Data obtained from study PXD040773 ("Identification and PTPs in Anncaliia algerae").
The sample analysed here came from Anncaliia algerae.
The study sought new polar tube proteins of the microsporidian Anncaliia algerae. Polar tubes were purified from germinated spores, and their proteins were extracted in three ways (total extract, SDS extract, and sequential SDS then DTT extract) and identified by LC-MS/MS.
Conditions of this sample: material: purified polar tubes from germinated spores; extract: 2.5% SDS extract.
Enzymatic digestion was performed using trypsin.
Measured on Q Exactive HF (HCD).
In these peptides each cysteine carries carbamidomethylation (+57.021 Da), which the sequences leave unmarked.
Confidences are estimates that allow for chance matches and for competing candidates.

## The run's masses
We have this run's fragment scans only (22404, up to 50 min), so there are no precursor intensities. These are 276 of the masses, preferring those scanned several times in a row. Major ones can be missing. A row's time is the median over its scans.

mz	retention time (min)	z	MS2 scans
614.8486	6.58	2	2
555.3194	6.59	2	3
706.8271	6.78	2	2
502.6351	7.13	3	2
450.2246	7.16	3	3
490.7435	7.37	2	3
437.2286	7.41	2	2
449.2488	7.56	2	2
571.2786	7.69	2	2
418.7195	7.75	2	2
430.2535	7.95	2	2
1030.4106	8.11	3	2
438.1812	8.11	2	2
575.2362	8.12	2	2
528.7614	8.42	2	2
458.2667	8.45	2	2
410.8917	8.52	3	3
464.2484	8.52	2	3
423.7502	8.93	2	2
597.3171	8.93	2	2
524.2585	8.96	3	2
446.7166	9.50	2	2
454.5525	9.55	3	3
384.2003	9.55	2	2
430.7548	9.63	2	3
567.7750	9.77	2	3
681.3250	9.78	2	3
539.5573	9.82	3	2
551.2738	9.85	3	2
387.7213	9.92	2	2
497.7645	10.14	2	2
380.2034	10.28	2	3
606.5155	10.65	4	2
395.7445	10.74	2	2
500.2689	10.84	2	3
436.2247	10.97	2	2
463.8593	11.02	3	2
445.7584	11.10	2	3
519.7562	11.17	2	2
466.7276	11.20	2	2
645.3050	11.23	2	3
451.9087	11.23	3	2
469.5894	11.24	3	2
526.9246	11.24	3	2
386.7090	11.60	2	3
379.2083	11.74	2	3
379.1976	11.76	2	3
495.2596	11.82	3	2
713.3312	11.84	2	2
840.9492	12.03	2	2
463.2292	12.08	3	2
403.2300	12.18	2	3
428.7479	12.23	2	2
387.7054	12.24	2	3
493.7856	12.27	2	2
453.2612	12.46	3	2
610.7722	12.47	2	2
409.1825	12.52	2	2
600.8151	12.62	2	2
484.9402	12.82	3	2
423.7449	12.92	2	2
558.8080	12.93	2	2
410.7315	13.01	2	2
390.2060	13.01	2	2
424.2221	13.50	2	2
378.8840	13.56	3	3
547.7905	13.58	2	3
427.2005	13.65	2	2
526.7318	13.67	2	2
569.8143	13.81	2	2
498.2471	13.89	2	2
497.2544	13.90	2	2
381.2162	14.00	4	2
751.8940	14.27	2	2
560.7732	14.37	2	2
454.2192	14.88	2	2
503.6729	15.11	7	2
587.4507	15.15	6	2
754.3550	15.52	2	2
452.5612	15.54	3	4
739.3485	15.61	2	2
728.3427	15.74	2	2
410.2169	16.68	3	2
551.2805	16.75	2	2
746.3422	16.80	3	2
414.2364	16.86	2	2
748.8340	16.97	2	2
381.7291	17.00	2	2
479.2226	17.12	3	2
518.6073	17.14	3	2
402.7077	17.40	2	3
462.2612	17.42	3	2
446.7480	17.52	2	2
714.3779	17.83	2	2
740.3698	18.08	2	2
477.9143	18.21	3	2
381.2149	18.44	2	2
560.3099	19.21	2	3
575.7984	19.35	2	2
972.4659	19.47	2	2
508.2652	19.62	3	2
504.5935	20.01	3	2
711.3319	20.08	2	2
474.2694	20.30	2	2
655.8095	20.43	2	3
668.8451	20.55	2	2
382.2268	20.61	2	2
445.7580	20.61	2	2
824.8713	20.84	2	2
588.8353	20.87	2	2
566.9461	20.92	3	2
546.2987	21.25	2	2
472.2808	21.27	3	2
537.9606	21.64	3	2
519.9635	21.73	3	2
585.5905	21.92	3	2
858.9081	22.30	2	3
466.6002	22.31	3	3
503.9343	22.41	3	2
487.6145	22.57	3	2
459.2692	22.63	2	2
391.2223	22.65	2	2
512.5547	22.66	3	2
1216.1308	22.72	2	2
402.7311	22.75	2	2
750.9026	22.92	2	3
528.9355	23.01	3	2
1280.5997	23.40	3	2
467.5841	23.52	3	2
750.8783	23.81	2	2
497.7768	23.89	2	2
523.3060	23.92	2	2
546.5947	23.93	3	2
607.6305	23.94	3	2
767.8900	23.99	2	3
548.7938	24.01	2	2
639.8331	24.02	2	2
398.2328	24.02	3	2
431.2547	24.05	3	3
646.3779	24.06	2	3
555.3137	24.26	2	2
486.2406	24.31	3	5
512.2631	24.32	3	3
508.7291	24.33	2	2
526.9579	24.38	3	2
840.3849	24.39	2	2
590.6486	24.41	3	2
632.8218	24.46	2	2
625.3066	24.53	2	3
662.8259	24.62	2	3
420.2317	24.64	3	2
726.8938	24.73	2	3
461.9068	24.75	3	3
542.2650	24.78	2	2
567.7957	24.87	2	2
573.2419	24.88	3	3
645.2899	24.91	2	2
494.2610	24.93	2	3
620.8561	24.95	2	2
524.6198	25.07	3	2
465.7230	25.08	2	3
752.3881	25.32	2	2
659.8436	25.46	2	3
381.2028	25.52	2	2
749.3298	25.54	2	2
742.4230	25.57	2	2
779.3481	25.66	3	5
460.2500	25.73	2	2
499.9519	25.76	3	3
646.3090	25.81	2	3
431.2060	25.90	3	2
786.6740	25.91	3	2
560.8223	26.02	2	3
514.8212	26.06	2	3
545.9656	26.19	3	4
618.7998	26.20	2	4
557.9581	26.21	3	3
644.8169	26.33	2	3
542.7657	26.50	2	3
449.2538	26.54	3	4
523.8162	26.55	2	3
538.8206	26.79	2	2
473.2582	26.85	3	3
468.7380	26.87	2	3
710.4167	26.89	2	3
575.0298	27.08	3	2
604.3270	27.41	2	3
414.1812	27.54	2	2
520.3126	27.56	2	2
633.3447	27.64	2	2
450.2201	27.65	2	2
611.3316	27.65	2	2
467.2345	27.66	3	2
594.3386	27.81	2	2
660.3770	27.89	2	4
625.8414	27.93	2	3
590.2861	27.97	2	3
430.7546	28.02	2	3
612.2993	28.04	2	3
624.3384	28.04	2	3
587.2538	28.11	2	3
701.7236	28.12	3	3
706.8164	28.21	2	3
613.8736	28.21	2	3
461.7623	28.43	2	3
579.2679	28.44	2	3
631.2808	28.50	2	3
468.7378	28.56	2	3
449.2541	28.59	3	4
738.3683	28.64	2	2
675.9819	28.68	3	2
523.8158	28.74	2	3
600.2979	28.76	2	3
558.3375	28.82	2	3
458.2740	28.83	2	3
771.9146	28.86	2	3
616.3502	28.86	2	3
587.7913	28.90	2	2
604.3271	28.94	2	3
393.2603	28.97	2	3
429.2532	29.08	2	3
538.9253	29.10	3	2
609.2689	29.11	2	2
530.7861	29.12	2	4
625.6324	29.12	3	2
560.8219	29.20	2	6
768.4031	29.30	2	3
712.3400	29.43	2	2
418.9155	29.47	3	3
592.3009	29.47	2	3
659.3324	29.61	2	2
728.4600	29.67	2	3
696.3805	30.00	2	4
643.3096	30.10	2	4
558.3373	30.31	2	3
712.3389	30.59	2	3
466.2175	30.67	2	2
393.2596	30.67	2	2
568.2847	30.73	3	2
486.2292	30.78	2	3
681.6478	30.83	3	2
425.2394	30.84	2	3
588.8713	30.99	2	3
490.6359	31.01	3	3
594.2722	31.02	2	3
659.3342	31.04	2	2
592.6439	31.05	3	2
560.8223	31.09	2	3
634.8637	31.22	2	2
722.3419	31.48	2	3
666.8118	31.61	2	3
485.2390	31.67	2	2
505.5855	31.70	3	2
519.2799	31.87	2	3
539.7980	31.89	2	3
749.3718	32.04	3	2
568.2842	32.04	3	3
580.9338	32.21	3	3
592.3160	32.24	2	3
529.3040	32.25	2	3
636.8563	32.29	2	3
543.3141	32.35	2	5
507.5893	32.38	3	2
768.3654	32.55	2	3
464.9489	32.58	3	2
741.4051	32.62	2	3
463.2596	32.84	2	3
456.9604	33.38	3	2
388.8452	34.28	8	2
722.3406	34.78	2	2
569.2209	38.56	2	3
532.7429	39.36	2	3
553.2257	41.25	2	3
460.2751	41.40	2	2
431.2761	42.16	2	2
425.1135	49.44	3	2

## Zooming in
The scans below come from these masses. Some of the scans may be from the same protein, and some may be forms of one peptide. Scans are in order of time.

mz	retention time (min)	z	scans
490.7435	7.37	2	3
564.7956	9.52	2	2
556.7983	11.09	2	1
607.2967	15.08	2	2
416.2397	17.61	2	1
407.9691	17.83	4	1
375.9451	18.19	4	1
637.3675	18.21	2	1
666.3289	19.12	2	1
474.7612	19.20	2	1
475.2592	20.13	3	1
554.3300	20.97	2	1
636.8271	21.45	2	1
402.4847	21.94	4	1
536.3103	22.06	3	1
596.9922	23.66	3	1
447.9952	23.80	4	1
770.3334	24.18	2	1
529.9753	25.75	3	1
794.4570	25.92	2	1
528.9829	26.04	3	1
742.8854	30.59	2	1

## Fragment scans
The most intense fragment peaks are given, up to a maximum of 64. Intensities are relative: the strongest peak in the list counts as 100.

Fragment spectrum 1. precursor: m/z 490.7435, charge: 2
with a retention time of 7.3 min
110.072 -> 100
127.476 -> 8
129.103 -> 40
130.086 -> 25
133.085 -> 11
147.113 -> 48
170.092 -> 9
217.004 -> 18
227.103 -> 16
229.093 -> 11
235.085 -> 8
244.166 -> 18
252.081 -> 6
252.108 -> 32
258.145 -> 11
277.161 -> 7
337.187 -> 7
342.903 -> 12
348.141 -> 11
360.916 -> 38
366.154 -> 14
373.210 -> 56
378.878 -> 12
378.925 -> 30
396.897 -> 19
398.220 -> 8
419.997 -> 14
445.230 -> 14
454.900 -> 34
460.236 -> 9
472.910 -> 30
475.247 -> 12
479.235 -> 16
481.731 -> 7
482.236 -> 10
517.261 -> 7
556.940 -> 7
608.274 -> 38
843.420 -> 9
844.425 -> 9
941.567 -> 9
Fragment annotation: {"110.072": "H immonium", "373.210": "y3", "147.113": "y1", "129.103": "y1-H2O", "608.274": "b5", "252.108": "b2", "130.086": "y1-NH3", "479.235": "b4", "227.103": "internal-EP", "366.154": "b3", "258.145": "y2-H2O", "229.093": "internal-NN", "348.141": "b3-H2O", "482.236": "precursor-NH3++", "844.425": "y7 M+1", "843.420": "y7", "235.085": "b2-NH3", "481.731": "precursor-H2O++"}
ID: HNNIEPEK (near certain)
Protein: Piwi domain-containing protein (H312_02661, A0A059EY11)

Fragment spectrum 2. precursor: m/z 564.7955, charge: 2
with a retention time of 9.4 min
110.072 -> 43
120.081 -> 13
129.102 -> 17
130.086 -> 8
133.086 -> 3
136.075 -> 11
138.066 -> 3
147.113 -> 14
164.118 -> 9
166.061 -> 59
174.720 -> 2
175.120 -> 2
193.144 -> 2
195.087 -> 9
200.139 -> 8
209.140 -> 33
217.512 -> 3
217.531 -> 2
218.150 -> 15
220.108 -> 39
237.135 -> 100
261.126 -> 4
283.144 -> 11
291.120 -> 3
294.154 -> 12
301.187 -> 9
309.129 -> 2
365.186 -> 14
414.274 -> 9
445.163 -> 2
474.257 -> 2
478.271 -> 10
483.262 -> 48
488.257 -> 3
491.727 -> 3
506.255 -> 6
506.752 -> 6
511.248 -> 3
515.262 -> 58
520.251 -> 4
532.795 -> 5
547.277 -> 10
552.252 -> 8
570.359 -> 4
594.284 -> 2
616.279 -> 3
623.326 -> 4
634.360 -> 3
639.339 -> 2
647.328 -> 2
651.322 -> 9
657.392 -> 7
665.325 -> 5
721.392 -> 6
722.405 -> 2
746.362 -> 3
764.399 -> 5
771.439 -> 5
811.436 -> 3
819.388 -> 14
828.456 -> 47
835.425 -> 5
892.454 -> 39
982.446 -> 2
Fragment annotation: {"237.135": "b2", "515.262": "y10++", "483.262": "y10-CH4SO++", "828.456": "y9-CH4SO", "110.072": "H immonium", "892.454": "y9", "209.140": "a2", "129.102": "y1-H2O", "218.150": "y2", "147.113": "y1", "365.186": "y3", "294.154": "b3", "478.271": "y4", "195.087": "internal-HG", "301.187": "y3-CH4SO", "651.322": "b7", "414.274": "y4-CH4SO", "552.252": "b6", "200.139": "y2-H2O", "130.086": "y1-NH3", "657.392": "y7-CH4SO", "721.392": "y7", "506.752": "y10-NH3++", "506.255": "y10-H2O++", "532.795": "precursor-CH4SO++", "771.439": "y8-CH4SO", "764.399": "b8", "623.326": "a7", "570.359": "y6-CH4SO", "261.126": "internal-LM[+15.9949]", "634.360": "y6", "309.129": "internal-HGN"}
ID: VHGNSGVLM[+15.9949]AK (near certain)
Protein: Ribosomal protein L35Ae (H312_01044, A0A059F2Y8)

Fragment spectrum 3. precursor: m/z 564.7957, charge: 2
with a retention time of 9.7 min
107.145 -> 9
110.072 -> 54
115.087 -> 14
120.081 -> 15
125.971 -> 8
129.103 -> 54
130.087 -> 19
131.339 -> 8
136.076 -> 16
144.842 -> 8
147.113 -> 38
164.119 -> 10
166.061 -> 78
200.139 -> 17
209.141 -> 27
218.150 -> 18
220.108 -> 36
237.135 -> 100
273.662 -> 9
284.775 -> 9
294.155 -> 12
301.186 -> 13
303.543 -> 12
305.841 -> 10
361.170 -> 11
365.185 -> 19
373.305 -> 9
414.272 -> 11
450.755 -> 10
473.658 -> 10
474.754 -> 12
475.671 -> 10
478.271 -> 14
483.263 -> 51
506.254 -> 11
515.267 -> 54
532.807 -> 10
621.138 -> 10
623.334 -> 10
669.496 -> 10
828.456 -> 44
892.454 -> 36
The same precursor as scan 2 and at about the same time. The peaks in common include scan 2's b2, b3, y1, y2, y3, y4, y9 and y10++.
Fragment annotation: {"237.135": "b2", "129.103": "y1-H2O", "515.267": "y10++", "110.072": "H immonium", "483.263": "y10-CH4SO++", "828.456": "y9-CH4SO", "147.113": "y1", "892.454": "y9", "209.141": "a2", "130.087": "y1-NH3", "365.185": "y3", "218.150": "y2", "200.139": "y2-H2O", "478.271": "y4", "301.186": "y3-CH4SO", "294.155": "b3", "414.272": "y4-CH4SO", "506.254": "y10-H2O++"}
ID: VHGNSGVLM[+15.9949]AK (near certain)
Protein: Ribosomal protein L35Ae (H312_01044, A0A059F2Y8)

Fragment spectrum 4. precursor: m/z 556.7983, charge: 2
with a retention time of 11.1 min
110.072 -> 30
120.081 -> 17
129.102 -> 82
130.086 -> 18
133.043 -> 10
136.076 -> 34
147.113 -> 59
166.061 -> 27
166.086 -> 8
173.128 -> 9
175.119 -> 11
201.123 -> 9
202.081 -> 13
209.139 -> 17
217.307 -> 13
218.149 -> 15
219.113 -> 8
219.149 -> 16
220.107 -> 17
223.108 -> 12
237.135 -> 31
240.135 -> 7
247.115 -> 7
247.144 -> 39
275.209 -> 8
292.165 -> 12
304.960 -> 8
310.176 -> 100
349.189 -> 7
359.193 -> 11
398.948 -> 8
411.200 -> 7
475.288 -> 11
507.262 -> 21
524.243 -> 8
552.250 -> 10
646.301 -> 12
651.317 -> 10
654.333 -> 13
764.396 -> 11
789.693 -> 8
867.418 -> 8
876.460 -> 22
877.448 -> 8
Against scan 2, the neutral mass is about 15.99 Da lighter. Recurring here: that scan's b2, b6, b7, b8, y1 and y2. Moved by the same mass, divided by the ion's charge: scan 2's y3 to 349.189, y9 to 876.460, y10++ to 507.262.
Fragment annotation: {"129.102": "y1-H2O", "147.113": "y1", "237.135": "b2", "110.072": "H immonium", "876.460": "y9", "507.262": "y10++", "130.086": "y1-NH3", "209.139": "a2", "218.149": "y2", "764.396": "b8", "552.250": "b6", "651.317": "b7", "201.123": "y2-NH3", "349.189": "y3"}
ID: VHGNSGVLMAK (near certain)
Protein: Ribosomal protein L35Ae (H312_01044, A0A059F2Y8)

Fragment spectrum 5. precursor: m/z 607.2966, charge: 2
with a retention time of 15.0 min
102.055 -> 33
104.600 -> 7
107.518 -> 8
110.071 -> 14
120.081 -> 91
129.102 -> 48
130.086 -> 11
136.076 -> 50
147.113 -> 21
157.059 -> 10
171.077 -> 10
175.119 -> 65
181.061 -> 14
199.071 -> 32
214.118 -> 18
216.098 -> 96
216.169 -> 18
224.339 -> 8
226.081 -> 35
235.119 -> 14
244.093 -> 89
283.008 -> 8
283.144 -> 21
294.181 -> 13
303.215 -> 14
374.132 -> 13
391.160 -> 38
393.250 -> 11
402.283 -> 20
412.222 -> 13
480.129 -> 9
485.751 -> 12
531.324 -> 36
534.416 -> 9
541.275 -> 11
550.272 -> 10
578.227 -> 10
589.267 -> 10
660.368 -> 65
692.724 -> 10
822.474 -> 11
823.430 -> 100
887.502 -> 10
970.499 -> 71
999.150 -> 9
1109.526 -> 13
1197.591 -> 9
Fragment annotation: {"823.430": "y6", "216.098": "a2", "120.081": "F immonium", "244.093": "b2", "970.499": "y7", "175.119": "y1", "660.368": "y5", "136.076": "Y immonium", "391.160": "b3", "531.324": "y4", "226.081": "b2-H2O", "102.055": "E immonium", "402.283": "y3", "303.215": "y2", "374.132": "b3-NH3", "412.222": "y6++", "485.751": "y7++", "541.275": "y8-H2O++", "550.272": "y8++"}
ID: NEFYEEVKR (near certain)
Protein: Diphosphomevalonate decarboxylase (H312_00565, A0A059F4T3)

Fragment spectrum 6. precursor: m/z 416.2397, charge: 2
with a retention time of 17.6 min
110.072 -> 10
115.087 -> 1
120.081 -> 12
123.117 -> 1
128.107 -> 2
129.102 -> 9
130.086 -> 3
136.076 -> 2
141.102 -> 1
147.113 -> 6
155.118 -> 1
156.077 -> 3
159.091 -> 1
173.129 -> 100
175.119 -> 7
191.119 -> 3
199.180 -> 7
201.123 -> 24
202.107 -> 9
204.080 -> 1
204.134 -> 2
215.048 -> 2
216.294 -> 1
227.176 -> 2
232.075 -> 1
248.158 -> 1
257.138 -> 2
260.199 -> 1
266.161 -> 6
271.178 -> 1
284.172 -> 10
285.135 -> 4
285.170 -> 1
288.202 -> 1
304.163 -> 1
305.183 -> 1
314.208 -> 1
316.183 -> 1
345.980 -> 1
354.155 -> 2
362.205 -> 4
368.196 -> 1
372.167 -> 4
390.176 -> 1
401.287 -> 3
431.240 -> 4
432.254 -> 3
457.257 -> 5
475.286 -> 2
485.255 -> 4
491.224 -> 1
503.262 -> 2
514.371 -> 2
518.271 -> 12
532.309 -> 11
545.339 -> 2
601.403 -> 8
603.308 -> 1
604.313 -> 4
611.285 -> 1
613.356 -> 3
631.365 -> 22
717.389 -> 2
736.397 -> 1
Fragment annotation: {"173.129": "a2", "201.123": "b2", "518.271": "y4", "120.081": "F immonium", "284.172": "y2", "110.072": "H immonium", "129.102": "y1-H2O", "199.180": "internal-LI-CO", "147.113": "y1", "266.161": "y2-H2O", "372.167": "internal-SFH", "285.135": "internal-FH", "431.240": "y3", "130.086": "y1-NH3", "227.176": "internal-LI", "354.155": "internal-SFH-H2O", "257.138": "internal-FH-CO", "316.183": "y5++", "314.208": "b3"}
ID: SLISFHK (likely)
Protein: Piwi domain-containing protein (H312_02661, A0A059EY11), if the peptide is right

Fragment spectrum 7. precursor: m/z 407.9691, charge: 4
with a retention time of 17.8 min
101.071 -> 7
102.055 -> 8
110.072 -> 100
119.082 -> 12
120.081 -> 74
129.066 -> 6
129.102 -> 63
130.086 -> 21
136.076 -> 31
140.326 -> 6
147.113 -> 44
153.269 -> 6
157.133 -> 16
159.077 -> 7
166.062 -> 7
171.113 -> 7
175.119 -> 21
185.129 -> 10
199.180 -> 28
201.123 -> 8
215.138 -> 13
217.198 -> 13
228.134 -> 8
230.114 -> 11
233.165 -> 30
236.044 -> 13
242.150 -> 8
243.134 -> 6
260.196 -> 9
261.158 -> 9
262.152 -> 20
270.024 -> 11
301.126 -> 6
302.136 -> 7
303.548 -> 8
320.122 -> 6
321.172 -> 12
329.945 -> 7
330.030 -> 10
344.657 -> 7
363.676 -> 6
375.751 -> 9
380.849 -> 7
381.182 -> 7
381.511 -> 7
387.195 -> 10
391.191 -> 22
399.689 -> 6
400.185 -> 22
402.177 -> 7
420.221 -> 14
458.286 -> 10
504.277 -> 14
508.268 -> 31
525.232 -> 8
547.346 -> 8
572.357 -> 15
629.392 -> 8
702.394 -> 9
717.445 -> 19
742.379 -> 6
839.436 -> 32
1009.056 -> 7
Fragment annotation: {"110.072": "H immonium", "120.081": "F immonium", "839.436": "y7", "136.076": "Y immonium", "391.191": "y3", "175.119": "y1", "262.152": "y2", "420.221": "y7++", "504.277": "y4", "321.172": "y5++", "102.055": "E immonium", "402.177": "internal-TYH", "742.379": "y6"}
ID: KFLTYHPTHLESR (near certain)
Protein: Uncharacterized protein (H312_02903, A0A059EXQ4)

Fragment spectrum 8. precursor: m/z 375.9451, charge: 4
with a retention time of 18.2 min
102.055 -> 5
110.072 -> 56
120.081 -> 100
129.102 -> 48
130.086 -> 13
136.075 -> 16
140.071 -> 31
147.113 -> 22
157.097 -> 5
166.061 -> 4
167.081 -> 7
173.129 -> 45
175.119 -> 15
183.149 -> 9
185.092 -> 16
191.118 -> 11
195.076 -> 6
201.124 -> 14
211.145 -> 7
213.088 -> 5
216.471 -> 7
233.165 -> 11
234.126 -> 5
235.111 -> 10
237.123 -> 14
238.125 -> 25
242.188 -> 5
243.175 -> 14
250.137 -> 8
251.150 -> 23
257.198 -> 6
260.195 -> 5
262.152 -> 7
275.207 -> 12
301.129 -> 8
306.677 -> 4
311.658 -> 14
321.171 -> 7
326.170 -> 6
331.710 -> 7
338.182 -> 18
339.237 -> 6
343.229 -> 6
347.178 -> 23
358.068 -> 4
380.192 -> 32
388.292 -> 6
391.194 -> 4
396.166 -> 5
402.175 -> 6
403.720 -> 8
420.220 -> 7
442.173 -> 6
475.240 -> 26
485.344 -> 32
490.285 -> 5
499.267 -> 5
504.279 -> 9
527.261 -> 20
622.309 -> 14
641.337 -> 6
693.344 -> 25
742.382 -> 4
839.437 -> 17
Relative to scan 7, this peptide measures about 128.10 Da lighter. Shared peaks include that scan's y1, y2, y3, y4, y5++, y6, y7 and y7++.
Fragment annotation: {"120.081": "F immonium", "110.072": "H immonium", "380.192": "b6++", "839.437": "y7", "136.075": "Y immonium", "175.119": "y1", "233.165": "a2", "504.279": "y4", "262.152": "y2", "321.171": "y5++", "420.220": "y7++", "326.170": "y8+++", "641.337": "y5", "402.175": "internal-TYH", "102.055": "E immonium", "391.194": "y3", "742.382": "y6"}
ID: FLTYHPTHLESR (near certain)
Protein: Uncharacterized protein (H312_02903, A0A059EXQ4)

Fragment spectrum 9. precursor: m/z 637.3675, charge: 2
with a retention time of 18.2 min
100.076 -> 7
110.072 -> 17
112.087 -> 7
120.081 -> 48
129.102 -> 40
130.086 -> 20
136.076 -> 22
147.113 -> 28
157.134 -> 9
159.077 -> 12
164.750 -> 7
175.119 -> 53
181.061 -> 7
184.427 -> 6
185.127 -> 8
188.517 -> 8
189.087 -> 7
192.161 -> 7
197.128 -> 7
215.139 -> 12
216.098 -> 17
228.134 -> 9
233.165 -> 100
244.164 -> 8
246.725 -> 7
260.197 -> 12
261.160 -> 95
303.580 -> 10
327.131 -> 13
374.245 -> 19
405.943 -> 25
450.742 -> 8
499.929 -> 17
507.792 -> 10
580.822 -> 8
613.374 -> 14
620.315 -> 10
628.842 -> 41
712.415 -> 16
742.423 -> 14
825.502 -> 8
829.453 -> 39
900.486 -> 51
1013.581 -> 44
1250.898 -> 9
Fragment annotation: {"233.165": "a2", "261.160": "b2", "900.486": "y8", "120.081": "F immonium", "1013.581": "y9", "628.842": "precursor-NH3++", "129.102": "y1-H2O", "829.453": "y7", "147.113": "y1", "130.086": "y1-NH3", "374.245": "b3", "613.374": "y5", "742.423": "y6", "159.077": "internal-AS", "157.134": "internal-LA-CO", "580.822": "y10++", "185.127": "internal-LA", "244.164": "y2", "450.742": "y8++", "112.087": "R-NH3 immonium"}
ID: IFLASENVRPK (near certain)
Protein: Uncharacterized protein (H312_02903, A0A059EXQ4)

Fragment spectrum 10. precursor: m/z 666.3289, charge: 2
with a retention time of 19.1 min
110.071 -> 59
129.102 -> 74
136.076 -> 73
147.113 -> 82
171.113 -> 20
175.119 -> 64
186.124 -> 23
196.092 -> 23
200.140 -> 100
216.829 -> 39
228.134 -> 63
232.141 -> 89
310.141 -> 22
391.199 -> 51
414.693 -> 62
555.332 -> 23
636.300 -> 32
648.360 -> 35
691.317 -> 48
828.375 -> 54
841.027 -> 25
Fragment annotation: {"200.140": "a2", "232.141": "y2", "136.076": "Y immonium", "175.119": "y1", "228.134": "b2", "414.693": "y7++", "110.071": "H immonium", "828.375": "y7", "391.199": "b3", "691.317": "y6"}
ID: NIYIHCIADGR (very likely)
Protein: phosphoglycerate mutase (2,3-diphosphoglycerate-independent) (H312_02778, A0A059EYN2)

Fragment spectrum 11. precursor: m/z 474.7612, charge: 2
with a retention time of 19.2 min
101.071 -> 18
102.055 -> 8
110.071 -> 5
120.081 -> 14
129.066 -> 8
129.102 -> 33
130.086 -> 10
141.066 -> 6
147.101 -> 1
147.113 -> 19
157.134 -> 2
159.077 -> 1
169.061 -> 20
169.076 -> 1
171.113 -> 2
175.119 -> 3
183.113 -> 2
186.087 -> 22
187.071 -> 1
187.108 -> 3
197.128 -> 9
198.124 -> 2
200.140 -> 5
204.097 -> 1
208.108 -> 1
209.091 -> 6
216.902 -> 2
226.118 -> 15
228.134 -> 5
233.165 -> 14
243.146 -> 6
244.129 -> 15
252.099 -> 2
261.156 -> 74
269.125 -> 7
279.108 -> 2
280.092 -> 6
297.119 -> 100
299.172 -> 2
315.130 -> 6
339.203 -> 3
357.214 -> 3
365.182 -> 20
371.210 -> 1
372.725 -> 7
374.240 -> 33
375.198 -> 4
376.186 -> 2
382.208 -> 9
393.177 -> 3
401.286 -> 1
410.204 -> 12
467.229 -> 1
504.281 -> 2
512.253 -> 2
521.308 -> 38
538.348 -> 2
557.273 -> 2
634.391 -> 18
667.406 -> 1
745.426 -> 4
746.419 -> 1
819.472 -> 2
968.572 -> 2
Fragment annotation: {"297.119": "b3-H2O", "261.156": "y2", "521.308": "y4", "129.102": "y1-H2O", "374.240": "y3", "186.087": "internal-GQ", "169.061": "b2-H2O", "147.113": "y1", "101.071": "Q immonium", "634.391": "y5", "244.129": "y2-NH3", "120.081": "F immonium", "410.204": "b4-H2O", "130.086": "y1-NH3", "102.055": "a1", "315.130": "b3", "243.146": "y2-H2O", "228.134": "internal-IN", "200.140": "internal-IN-CO", "745.426": "y6-NH3", "357.214": "y3-NH3", "819.472": "y7", "557.273": "b5-H2O", "504.281": "y4-NH3", "299.172": "internal-GQL", "159.077": "a2", "187.071": "b2"}
ID: EGQLFINK (near certain)
Protein: Ribosomal protein L35Ae (H312_01044, A0A059F2Y8)

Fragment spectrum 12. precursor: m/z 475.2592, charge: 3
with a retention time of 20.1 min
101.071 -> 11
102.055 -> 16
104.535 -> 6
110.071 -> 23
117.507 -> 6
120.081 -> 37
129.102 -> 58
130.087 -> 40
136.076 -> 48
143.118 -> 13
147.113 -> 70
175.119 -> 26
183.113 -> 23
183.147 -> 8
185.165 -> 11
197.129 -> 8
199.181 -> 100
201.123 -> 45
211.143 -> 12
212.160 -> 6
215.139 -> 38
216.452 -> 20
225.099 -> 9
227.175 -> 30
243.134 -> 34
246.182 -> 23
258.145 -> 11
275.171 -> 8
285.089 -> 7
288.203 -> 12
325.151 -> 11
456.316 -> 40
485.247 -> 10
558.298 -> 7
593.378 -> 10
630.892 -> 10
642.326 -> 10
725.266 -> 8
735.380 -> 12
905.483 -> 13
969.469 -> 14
Fragment annotation: {"199.181": "a2", "147.113": "y1", "129.102": "y1-H2O", "456.316": "y4", "130.087": "y1-NH3", "227.175": "b2", "246.182": "y2", "110.071": "H immonium", "102.055": "E immonium", "905.483": "y8-CH4SO", "485.247": "y8++", "593.378": "y5"}
ID: ILEVNM[+15.9949]DHPLVK (very likely)
Protein: Histidine kinase/HSP90-like ATPase domain-containing protein (H312_01324, A0A059F2Q7)

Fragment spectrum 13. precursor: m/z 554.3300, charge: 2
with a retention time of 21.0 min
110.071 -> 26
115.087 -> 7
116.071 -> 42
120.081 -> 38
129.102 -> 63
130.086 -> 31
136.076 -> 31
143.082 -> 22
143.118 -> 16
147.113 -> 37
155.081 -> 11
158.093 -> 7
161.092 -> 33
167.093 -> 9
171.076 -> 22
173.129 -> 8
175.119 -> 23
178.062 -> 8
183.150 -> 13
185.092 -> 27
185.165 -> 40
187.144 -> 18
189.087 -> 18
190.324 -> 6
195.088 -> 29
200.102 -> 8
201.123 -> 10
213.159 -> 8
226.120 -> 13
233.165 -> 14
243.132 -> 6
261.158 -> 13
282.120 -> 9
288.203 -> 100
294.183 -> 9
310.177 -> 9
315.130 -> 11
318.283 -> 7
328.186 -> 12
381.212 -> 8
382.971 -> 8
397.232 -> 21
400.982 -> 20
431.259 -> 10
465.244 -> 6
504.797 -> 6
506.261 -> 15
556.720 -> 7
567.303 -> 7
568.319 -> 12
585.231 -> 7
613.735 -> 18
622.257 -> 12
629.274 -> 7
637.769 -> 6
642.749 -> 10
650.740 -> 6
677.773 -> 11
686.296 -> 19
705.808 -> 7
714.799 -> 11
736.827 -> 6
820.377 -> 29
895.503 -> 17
Fragment annotation: {"129.102": "y1-H2O", "185.165": "a2", "147.113": "y1", "130.086": "y1-NH3", "110.071": "H immonium", "895.503": "y8", "261.158": "y2", "328.186": "b3", "568.319": "y5", "431.259": "y4", "310.177": "b3-H2O", "213.159": "b2", "465.244": "internal-DIVH", "504.797": "y9++"}
ID: VIDIVHGINK (near certain)
Protein: Diphosphomevalonate decarboxylase (H312_00565, A0A059F4T3)

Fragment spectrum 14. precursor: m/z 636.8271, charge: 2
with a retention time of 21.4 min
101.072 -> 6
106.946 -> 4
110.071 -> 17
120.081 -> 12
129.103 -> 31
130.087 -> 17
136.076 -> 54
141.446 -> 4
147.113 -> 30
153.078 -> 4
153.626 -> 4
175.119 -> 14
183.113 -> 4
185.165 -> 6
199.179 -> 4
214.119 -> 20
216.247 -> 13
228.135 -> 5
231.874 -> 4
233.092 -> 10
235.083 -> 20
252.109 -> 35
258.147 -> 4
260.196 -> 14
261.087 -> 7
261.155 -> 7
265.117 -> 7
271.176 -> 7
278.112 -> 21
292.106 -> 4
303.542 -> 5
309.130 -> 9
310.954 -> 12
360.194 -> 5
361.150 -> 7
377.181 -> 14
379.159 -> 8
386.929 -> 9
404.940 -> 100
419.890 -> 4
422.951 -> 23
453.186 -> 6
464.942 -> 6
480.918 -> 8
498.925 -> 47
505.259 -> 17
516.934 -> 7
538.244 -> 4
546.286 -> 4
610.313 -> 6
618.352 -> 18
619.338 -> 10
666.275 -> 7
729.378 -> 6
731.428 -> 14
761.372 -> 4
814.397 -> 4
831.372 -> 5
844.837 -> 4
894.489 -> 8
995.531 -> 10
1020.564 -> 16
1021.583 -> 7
Fragment annotation: {"136.076": "Y immonium", "129.103": "y1-H2O", "147.113": "y1", "278.112": "b2", "130.087": "y1-NH3", "505.259": "y4", "731.428": "y6", "995.531": "y8", "894.489": "y7", "379.159": "b3", "361.150": "b3-H2O", "261.087": "b2-NH3", "101.072": "Q immonium", "546.286": "y9-H2O++", "258.147": "y2-H2O"}
ID: YNTYILTQEK (near certain)
Protein: Piwi domain-containing protein (H312_02661, A0A059EY11)

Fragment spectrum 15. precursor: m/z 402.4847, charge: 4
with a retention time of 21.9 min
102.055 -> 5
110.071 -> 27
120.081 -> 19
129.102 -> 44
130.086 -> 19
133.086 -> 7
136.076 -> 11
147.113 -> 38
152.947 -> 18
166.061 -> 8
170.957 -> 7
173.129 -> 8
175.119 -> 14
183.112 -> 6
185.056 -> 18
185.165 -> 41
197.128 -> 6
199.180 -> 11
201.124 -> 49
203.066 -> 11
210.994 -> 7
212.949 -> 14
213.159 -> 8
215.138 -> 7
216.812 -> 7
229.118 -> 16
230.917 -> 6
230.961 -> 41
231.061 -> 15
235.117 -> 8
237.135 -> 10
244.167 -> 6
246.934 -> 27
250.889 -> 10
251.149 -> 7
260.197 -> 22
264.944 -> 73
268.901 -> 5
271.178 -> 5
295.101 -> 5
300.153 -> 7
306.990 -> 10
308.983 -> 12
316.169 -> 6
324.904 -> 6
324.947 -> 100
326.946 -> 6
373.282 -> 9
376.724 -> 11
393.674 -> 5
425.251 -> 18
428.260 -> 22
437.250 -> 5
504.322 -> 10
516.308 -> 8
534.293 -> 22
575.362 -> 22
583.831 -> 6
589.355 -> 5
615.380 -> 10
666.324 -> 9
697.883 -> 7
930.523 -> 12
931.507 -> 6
Relative to scan 13, this peptide measures about 499.26 Da heavier. Recurring here: that scan's b2 and y1. Shifted by that mass: scan 13's y4 to 930.523 (y8 here).
Fragment annotation: {"129.102": "y1-H2O", "185.165": "a2", "147.113": "y1", "110.071": "H immonium", "534.293": "y9++", "260.197": "y2", "130.086": "y1-NH3", "930.523": "y8", "213.159": "b2", "697.883": "y12++", "583.831": "y10++", "102.055": "E immonium", "437.250": "y7++"}
ID: VIDIVHGINKEEIK (near certain)
Protein: Diphosphomevalonate decarboxylase (H312_00565, A0A059F4T3)

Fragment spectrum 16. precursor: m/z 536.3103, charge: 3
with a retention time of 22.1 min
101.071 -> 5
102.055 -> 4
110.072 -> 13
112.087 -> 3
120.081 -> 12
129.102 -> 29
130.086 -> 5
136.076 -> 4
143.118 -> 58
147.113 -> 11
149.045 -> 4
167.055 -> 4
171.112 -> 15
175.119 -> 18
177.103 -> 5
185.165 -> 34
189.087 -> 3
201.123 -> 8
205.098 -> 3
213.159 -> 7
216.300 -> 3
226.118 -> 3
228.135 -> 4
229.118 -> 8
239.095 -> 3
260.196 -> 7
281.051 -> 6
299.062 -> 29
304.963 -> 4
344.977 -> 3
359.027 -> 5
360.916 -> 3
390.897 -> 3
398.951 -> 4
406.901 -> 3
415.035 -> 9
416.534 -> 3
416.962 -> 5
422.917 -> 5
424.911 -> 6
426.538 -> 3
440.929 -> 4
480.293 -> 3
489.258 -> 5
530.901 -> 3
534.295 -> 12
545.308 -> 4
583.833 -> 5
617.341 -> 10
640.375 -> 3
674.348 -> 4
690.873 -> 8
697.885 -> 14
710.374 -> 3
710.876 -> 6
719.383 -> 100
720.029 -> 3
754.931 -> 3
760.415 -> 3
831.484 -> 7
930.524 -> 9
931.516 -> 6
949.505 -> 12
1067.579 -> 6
Same neutral mass as scan 15, in a different charge state and at about the same time. The peaks in common include that scan's b2, y1, y2, y8, y9++, y10++ and y12++.
Fragment annotation: {"185.165": "a2", "129.102": "y1-H2O", "697.885": "y12++", "110.072": "H immonium", "534.295": "y9++", "147.113": "y1", "930.524": "y8", "260.196": "y2", "213.159": "b2", "1067.579": "y9", "130.086": "y1-NH3", "583.833": "y10++", "102.055": "E immonium", "640.375": "y11++", "760.415": "y6"}
ID: VIDIVHGINKEEIK (near certain)
Protein: Diphosphomevalonate decarboxylase (H312_00565, A0A059F4T3)

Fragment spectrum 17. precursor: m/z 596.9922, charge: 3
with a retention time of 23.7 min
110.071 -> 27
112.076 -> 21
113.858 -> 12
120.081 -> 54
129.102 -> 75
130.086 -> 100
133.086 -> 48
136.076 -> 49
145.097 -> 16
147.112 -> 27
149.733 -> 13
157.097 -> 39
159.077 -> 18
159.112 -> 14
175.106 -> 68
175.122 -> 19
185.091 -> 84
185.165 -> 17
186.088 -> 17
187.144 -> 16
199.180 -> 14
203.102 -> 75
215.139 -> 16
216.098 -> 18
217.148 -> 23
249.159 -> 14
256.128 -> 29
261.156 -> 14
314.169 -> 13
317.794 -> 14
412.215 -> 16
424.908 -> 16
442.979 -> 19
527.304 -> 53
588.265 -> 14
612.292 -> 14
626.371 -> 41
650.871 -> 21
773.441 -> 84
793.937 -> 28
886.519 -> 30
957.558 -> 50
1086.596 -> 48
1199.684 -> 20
Fragment annotation: {"773.441": "y6", "185.091": "b2-H2O", "203.102": "b2", "175.106": "a2", "120.081": "F immonium", "527.304": "y4", "957.558": "y8", "1086.596": "y9", "626.371": "y5", "886.519": "y7", "256.128": "b3-H2O", "793.937": "y14++", "110.071": "H immonium", "650.871": "y11++", "1199.684": "y10", "175.122": "y1", "216.098": "internal-NT", "186.088": "internal-AN", "187.144": "internal-TL-CO", "215.139": "internal-TL", "314.169": "internal-LEA"}
ID: TTANTTLEAIFVSHKR (near certain)
Protein: Ribosomal protein L35Ae (H312_01044, A0A059F2Y8)

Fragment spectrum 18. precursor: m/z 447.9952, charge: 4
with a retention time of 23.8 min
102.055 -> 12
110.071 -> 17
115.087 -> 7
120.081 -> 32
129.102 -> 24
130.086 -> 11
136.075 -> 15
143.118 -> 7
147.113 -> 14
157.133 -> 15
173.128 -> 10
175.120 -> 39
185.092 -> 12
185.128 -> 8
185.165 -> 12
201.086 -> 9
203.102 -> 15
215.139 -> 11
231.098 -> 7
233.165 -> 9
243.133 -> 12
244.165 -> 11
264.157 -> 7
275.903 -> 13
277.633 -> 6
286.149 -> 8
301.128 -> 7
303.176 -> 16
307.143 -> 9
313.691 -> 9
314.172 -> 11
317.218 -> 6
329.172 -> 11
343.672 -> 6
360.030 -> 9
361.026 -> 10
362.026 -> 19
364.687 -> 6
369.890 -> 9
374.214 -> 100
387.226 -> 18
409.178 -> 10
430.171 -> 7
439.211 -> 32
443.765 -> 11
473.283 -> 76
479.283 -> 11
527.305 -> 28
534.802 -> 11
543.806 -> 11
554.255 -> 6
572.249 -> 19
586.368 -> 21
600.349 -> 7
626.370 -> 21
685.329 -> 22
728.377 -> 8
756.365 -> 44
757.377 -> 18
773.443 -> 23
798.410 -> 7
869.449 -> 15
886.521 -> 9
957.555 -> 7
The same neutral mass as scan 17, at another charge and at about the same time. Shared peaks include scan 17's b2, y1, y4, y5, y6, y7 and y8.
Fragment annotation: {"175.120": "y1", "120.081": "F immonium", "527.305": "y4", "773.443": "y6", "626.370": "y5", "387.226": "y6++", "110.071": "H immonium", "203.102": "b2", "185.092": "b2-H2O", "102.055": "E immonium", "443.765": "y7++", "543.806": "y9++", "534.802": "y9-H2O++", "314.172": "internal-LEA", "479.283": "y8++", "313.691": "y5++", "886.521": "y7", "264.157": "y4++", "600.349": "y10++", "957.555": "y8"}
ID: TTANTTLEAIFVSHKR (near certain)
Protein: Ribosomal protein L35Ae (H312_01044, A0A059F2Y8)

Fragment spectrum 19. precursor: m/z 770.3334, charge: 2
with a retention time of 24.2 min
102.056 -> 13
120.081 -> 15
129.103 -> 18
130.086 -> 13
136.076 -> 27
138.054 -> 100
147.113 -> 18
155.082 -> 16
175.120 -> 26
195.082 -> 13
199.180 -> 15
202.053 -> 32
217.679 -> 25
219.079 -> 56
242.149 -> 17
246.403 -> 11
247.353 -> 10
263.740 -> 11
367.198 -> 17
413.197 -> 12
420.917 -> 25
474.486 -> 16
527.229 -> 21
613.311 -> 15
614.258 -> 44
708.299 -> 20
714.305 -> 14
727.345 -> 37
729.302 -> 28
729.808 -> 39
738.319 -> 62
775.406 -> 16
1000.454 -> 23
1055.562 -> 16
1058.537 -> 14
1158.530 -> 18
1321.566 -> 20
Fragment annotation: {"219.079": "b2", "614.258": "y5", "727.345": "y6", "136.076": "Y immonium", "1000.454": "y8", "527.229": "y4", "1158.530": "y10", "147.113": "y1", "129.103": "y1-H2O", "367.198": "y3", "155.082": "b2-CH4SO", "130.086": "y1-NH3"}
ID: AM[+15.9949]YGTCLLSCGYK (near certain)
Protein: Histidine kinase/HSP90-like ATPase domain-containing protein (H312_01324, A0A059F2Q7)

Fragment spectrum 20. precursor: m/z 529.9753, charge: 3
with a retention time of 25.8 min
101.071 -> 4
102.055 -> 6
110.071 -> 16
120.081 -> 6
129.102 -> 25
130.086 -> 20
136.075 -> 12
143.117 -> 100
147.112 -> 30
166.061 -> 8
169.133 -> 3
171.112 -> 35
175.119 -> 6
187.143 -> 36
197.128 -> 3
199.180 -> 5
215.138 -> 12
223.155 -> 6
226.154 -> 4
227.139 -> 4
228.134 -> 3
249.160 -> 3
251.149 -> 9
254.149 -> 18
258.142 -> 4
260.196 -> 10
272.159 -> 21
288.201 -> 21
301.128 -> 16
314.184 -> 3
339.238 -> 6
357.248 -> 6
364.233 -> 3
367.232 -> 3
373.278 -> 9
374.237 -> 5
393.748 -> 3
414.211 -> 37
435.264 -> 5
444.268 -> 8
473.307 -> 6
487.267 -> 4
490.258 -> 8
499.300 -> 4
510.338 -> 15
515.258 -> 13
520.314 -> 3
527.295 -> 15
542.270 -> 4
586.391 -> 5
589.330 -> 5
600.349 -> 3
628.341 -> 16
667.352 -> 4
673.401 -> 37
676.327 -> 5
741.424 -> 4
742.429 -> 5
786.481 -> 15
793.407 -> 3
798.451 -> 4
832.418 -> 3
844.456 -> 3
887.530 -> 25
Fragment annotation: {"147.112": "y1", "129.102": "y1-H2O", "130.086": "y1-NH3", "136.075": "Y immonium", "102.055": "E immonium", "473.307": "y4", "676.327": "b6", "586.391": "y5", "374.237": "y3", "258.142": "y2-NH3", "101.071": "Q immonium"}
ID: KGYTPEVNLIVVQK (very likely)
Protein: Piwi domain-containing protein (H312_02661, A0A059EY11)

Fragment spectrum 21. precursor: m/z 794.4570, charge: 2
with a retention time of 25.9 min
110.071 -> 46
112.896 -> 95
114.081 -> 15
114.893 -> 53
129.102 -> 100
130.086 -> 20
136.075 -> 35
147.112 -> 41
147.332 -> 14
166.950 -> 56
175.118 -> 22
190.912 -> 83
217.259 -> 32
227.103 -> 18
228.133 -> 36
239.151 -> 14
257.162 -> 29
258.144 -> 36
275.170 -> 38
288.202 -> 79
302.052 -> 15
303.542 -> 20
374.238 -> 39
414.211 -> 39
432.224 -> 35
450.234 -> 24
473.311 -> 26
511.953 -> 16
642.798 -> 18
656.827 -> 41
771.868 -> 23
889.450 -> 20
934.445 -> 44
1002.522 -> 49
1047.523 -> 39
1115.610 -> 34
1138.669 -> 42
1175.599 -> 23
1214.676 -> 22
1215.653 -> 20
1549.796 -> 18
Same neutral mass as scan 20, in a different charge state and at about the same time. Shared peaks include scan 20's y1, y3 and y4.
Fragment annotation: {"129.102": "y1-H2O", "1002.522": "b9", "1138.669": "y10", "147.112": "y1", "374.238": "y3", "275.170": "y2", "258.144": "y2-NH3", "136.075": "Y immonium", "432.224": "b4-H2O", "1115.610": "b10", "257.162": "y2-H2O", "473.311": "y4", "450.234": "b4", "1214.676": "b11", "130.086": "y1-NH3", "889.450": "b8"}
ID: KGYTPEVNLIVVQK (near certain)
Protein: Piwi domain-containing protein (H312_02661, A0A059EY11)

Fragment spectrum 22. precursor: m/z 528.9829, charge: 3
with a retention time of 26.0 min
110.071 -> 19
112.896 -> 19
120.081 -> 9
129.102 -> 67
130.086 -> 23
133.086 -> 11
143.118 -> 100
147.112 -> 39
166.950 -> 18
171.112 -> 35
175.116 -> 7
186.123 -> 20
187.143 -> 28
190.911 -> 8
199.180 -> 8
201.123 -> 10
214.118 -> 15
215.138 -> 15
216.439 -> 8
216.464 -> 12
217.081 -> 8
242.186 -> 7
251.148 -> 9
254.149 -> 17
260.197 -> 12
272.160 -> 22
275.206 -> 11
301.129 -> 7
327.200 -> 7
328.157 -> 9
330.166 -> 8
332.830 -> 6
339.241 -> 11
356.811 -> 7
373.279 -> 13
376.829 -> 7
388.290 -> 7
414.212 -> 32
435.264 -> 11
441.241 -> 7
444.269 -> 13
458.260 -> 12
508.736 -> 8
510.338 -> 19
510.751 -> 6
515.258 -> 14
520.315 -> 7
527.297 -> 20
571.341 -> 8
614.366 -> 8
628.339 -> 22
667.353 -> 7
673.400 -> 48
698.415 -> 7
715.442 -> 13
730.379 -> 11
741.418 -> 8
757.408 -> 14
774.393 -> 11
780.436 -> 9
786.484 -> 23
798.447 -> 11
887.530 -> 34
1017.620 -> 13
Fragment annotation: {"129.102": "y1-H2O", "147.112": "y1", "130.086": "y1-NH3", "757.408": "b7", "715.442": "y6", "458.260": "b4", "275.206": "y2", "571.341": "b5", "388.290": "y3", "698.415": "y6-NH3"}
ID: KSEIIADLNNVIKK (very likely)
Protein: Piwi domain-containing protein (H312_02661, A0A059EY11)

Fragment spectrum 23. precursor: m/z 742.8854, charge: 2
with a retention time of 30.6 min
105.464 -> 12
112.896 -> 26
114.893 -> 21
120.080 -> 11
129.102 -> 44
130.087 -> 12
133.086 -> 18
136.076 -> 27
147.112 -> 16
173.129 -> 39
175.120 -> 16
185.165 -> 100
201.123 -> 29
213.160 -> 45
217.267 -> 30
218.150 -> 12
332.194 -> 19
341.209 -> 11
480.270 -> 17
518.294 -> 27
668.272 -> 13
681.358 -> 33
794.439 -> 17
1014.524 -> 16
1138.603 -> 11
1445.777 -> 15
Fragment annotation: {"185.165": "a2", "213.160": "b2", "129.102": "y1-H2O", "681.358": "y6", "201.123": "y2-NH3", "518.294": "y5", "136.076": "Y immonium", "332.194": "y3", "794.439": "y7", "1014.524": "y9", "147.112": "y1", "130.087": "y1-NH3", "218.150": "y2"}
ID: LVEEGYLYSVNAK (near certain)
Protein: Uncharacterized protein (H312_02903, A0A059EXQ4)

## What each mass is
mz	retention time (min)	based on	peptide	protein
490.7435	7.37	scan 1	HNNIEPEK	Piwi domain-containing protein (A0A059EY11)
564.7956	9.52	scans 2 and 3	VHGNSGVLM[+15.9949]AK	Ribosomal protein L35Ae (A0A059F2Y8)
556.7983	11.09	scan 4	VHGNSGVLMAK	Ribosomal protein L35Ae (A0A059F2Y8)
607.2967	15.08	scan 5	NEFYEEVKR	Diphosphomevalonate decarboxylase (A0A059F4T3)
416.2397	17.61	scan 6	SLISFHK (uncertain)	Piwi domain-containing protein (A0A059EY11), if the peptide is right
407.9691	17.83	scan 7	KFLTYHPTHLESR	Uncharacterized protein (A0A059EXQ4)
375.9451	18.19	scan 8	FLTYHPTHLESR	Uncharacterized protein (A0A059EXQ4)
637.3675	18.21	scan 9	IFLASENVRPK	Uncharacterized protein (A0A059EXQ4)
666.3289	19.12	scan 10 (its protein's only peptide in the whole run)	NIYIHCIADGR	phosphoglycerate mutase (2,3-diphosphoglycerate-independent) (A0A059EYN2) (rests on one peptide)
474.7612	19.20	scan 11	EGQLFINK	Ribosomal protein L35Ae (A0A059F2Y8)
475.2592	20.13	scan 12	ILEVNM[+15.9949]DHPLVK	Histidine kinase/HSP90-like ATPase domain-containing protein (A0A059F2Q7)
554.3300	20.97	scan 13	VIDIVHGINK	Diphosphomevalonate decarboxylase (A0A059F4T3)
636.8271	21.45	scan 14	YNTYILTQEK	Piwi domain-containing protein (A0A059EY11)
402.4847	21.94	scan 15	VIDIVHGINKEEIK	Diphosphomevalonate decarboxylase (A0A059F4T3)
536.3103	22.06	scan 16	VIDIVHGINKEEIK	Diphosphomevalonate decarboxylase (A0A059F4T3)
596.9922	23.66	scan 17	TTANTTLEAIFVSHKR	Ribosomal protein L35Ae (A0A059F2Y8)
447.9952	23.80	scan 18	TTANTTLEAIFVSHKR	Ribosomal protein L35Ae (A0A059F2Y8)
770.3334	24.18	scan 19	AM[+15.9949]YGTCLLSCGYK	Histidine kinase/HSP90-like ATPase domain-containing protein (A0A059F2Q7)
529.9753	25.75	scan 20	KGYTPEVNLIVVQK	Piwi domain-containing protein (A0A059EY11)
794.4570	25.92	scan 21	KGYTPEVNLIVVQK	Piwi domain-containing protein (A0A059EY11)
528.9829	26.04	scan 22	KSEIIADLNNVIKK	Piwi domain-containing protein (A0A059EY11)
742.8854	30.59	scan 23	LVEEGYLYSVNAK	Uncharacterized protein (A0A059EXQ4)

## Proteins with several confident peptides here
- Scans 1, 14, 20, 21 and 22: 4 peptides of Piwi domain-containing protein (H312_02661, A0A059EY11). These scans cover residues 561-584, 592-599 and 632-645 of its 789 residues. Scan 6 may belong here too.
- Scans 2, 3, 4, 11, 17 and 18: 3 peptides of Ribosomal protein L35Ae (H312_01044, A0A059F2Y8). These scans cover residues 2-17, 55-62 and 68-78 of its 104 residues.
- Scans 5, 13, 15 and 16: 3 peptides of Diphosphomevalonate decarboxylase (H312_00565, A0A059F4T3). These scans cover residues 257-270 and 287-295 of its 307 residues.
- Scans 7, 8, 9 and 23: 4 peptides of Uncharacterized protein (H312_02903, A0A059EXQ4). These scans cover residues 11-47 of its 254 residues.
- Scans 12 and 19: 2 peptides of Histidine kinase/HSP90-like ATPase domain-containing protein (H312_01324, A0A059F2Q7). These scans cover residues 600-611 and 630-642 of its 666 residues.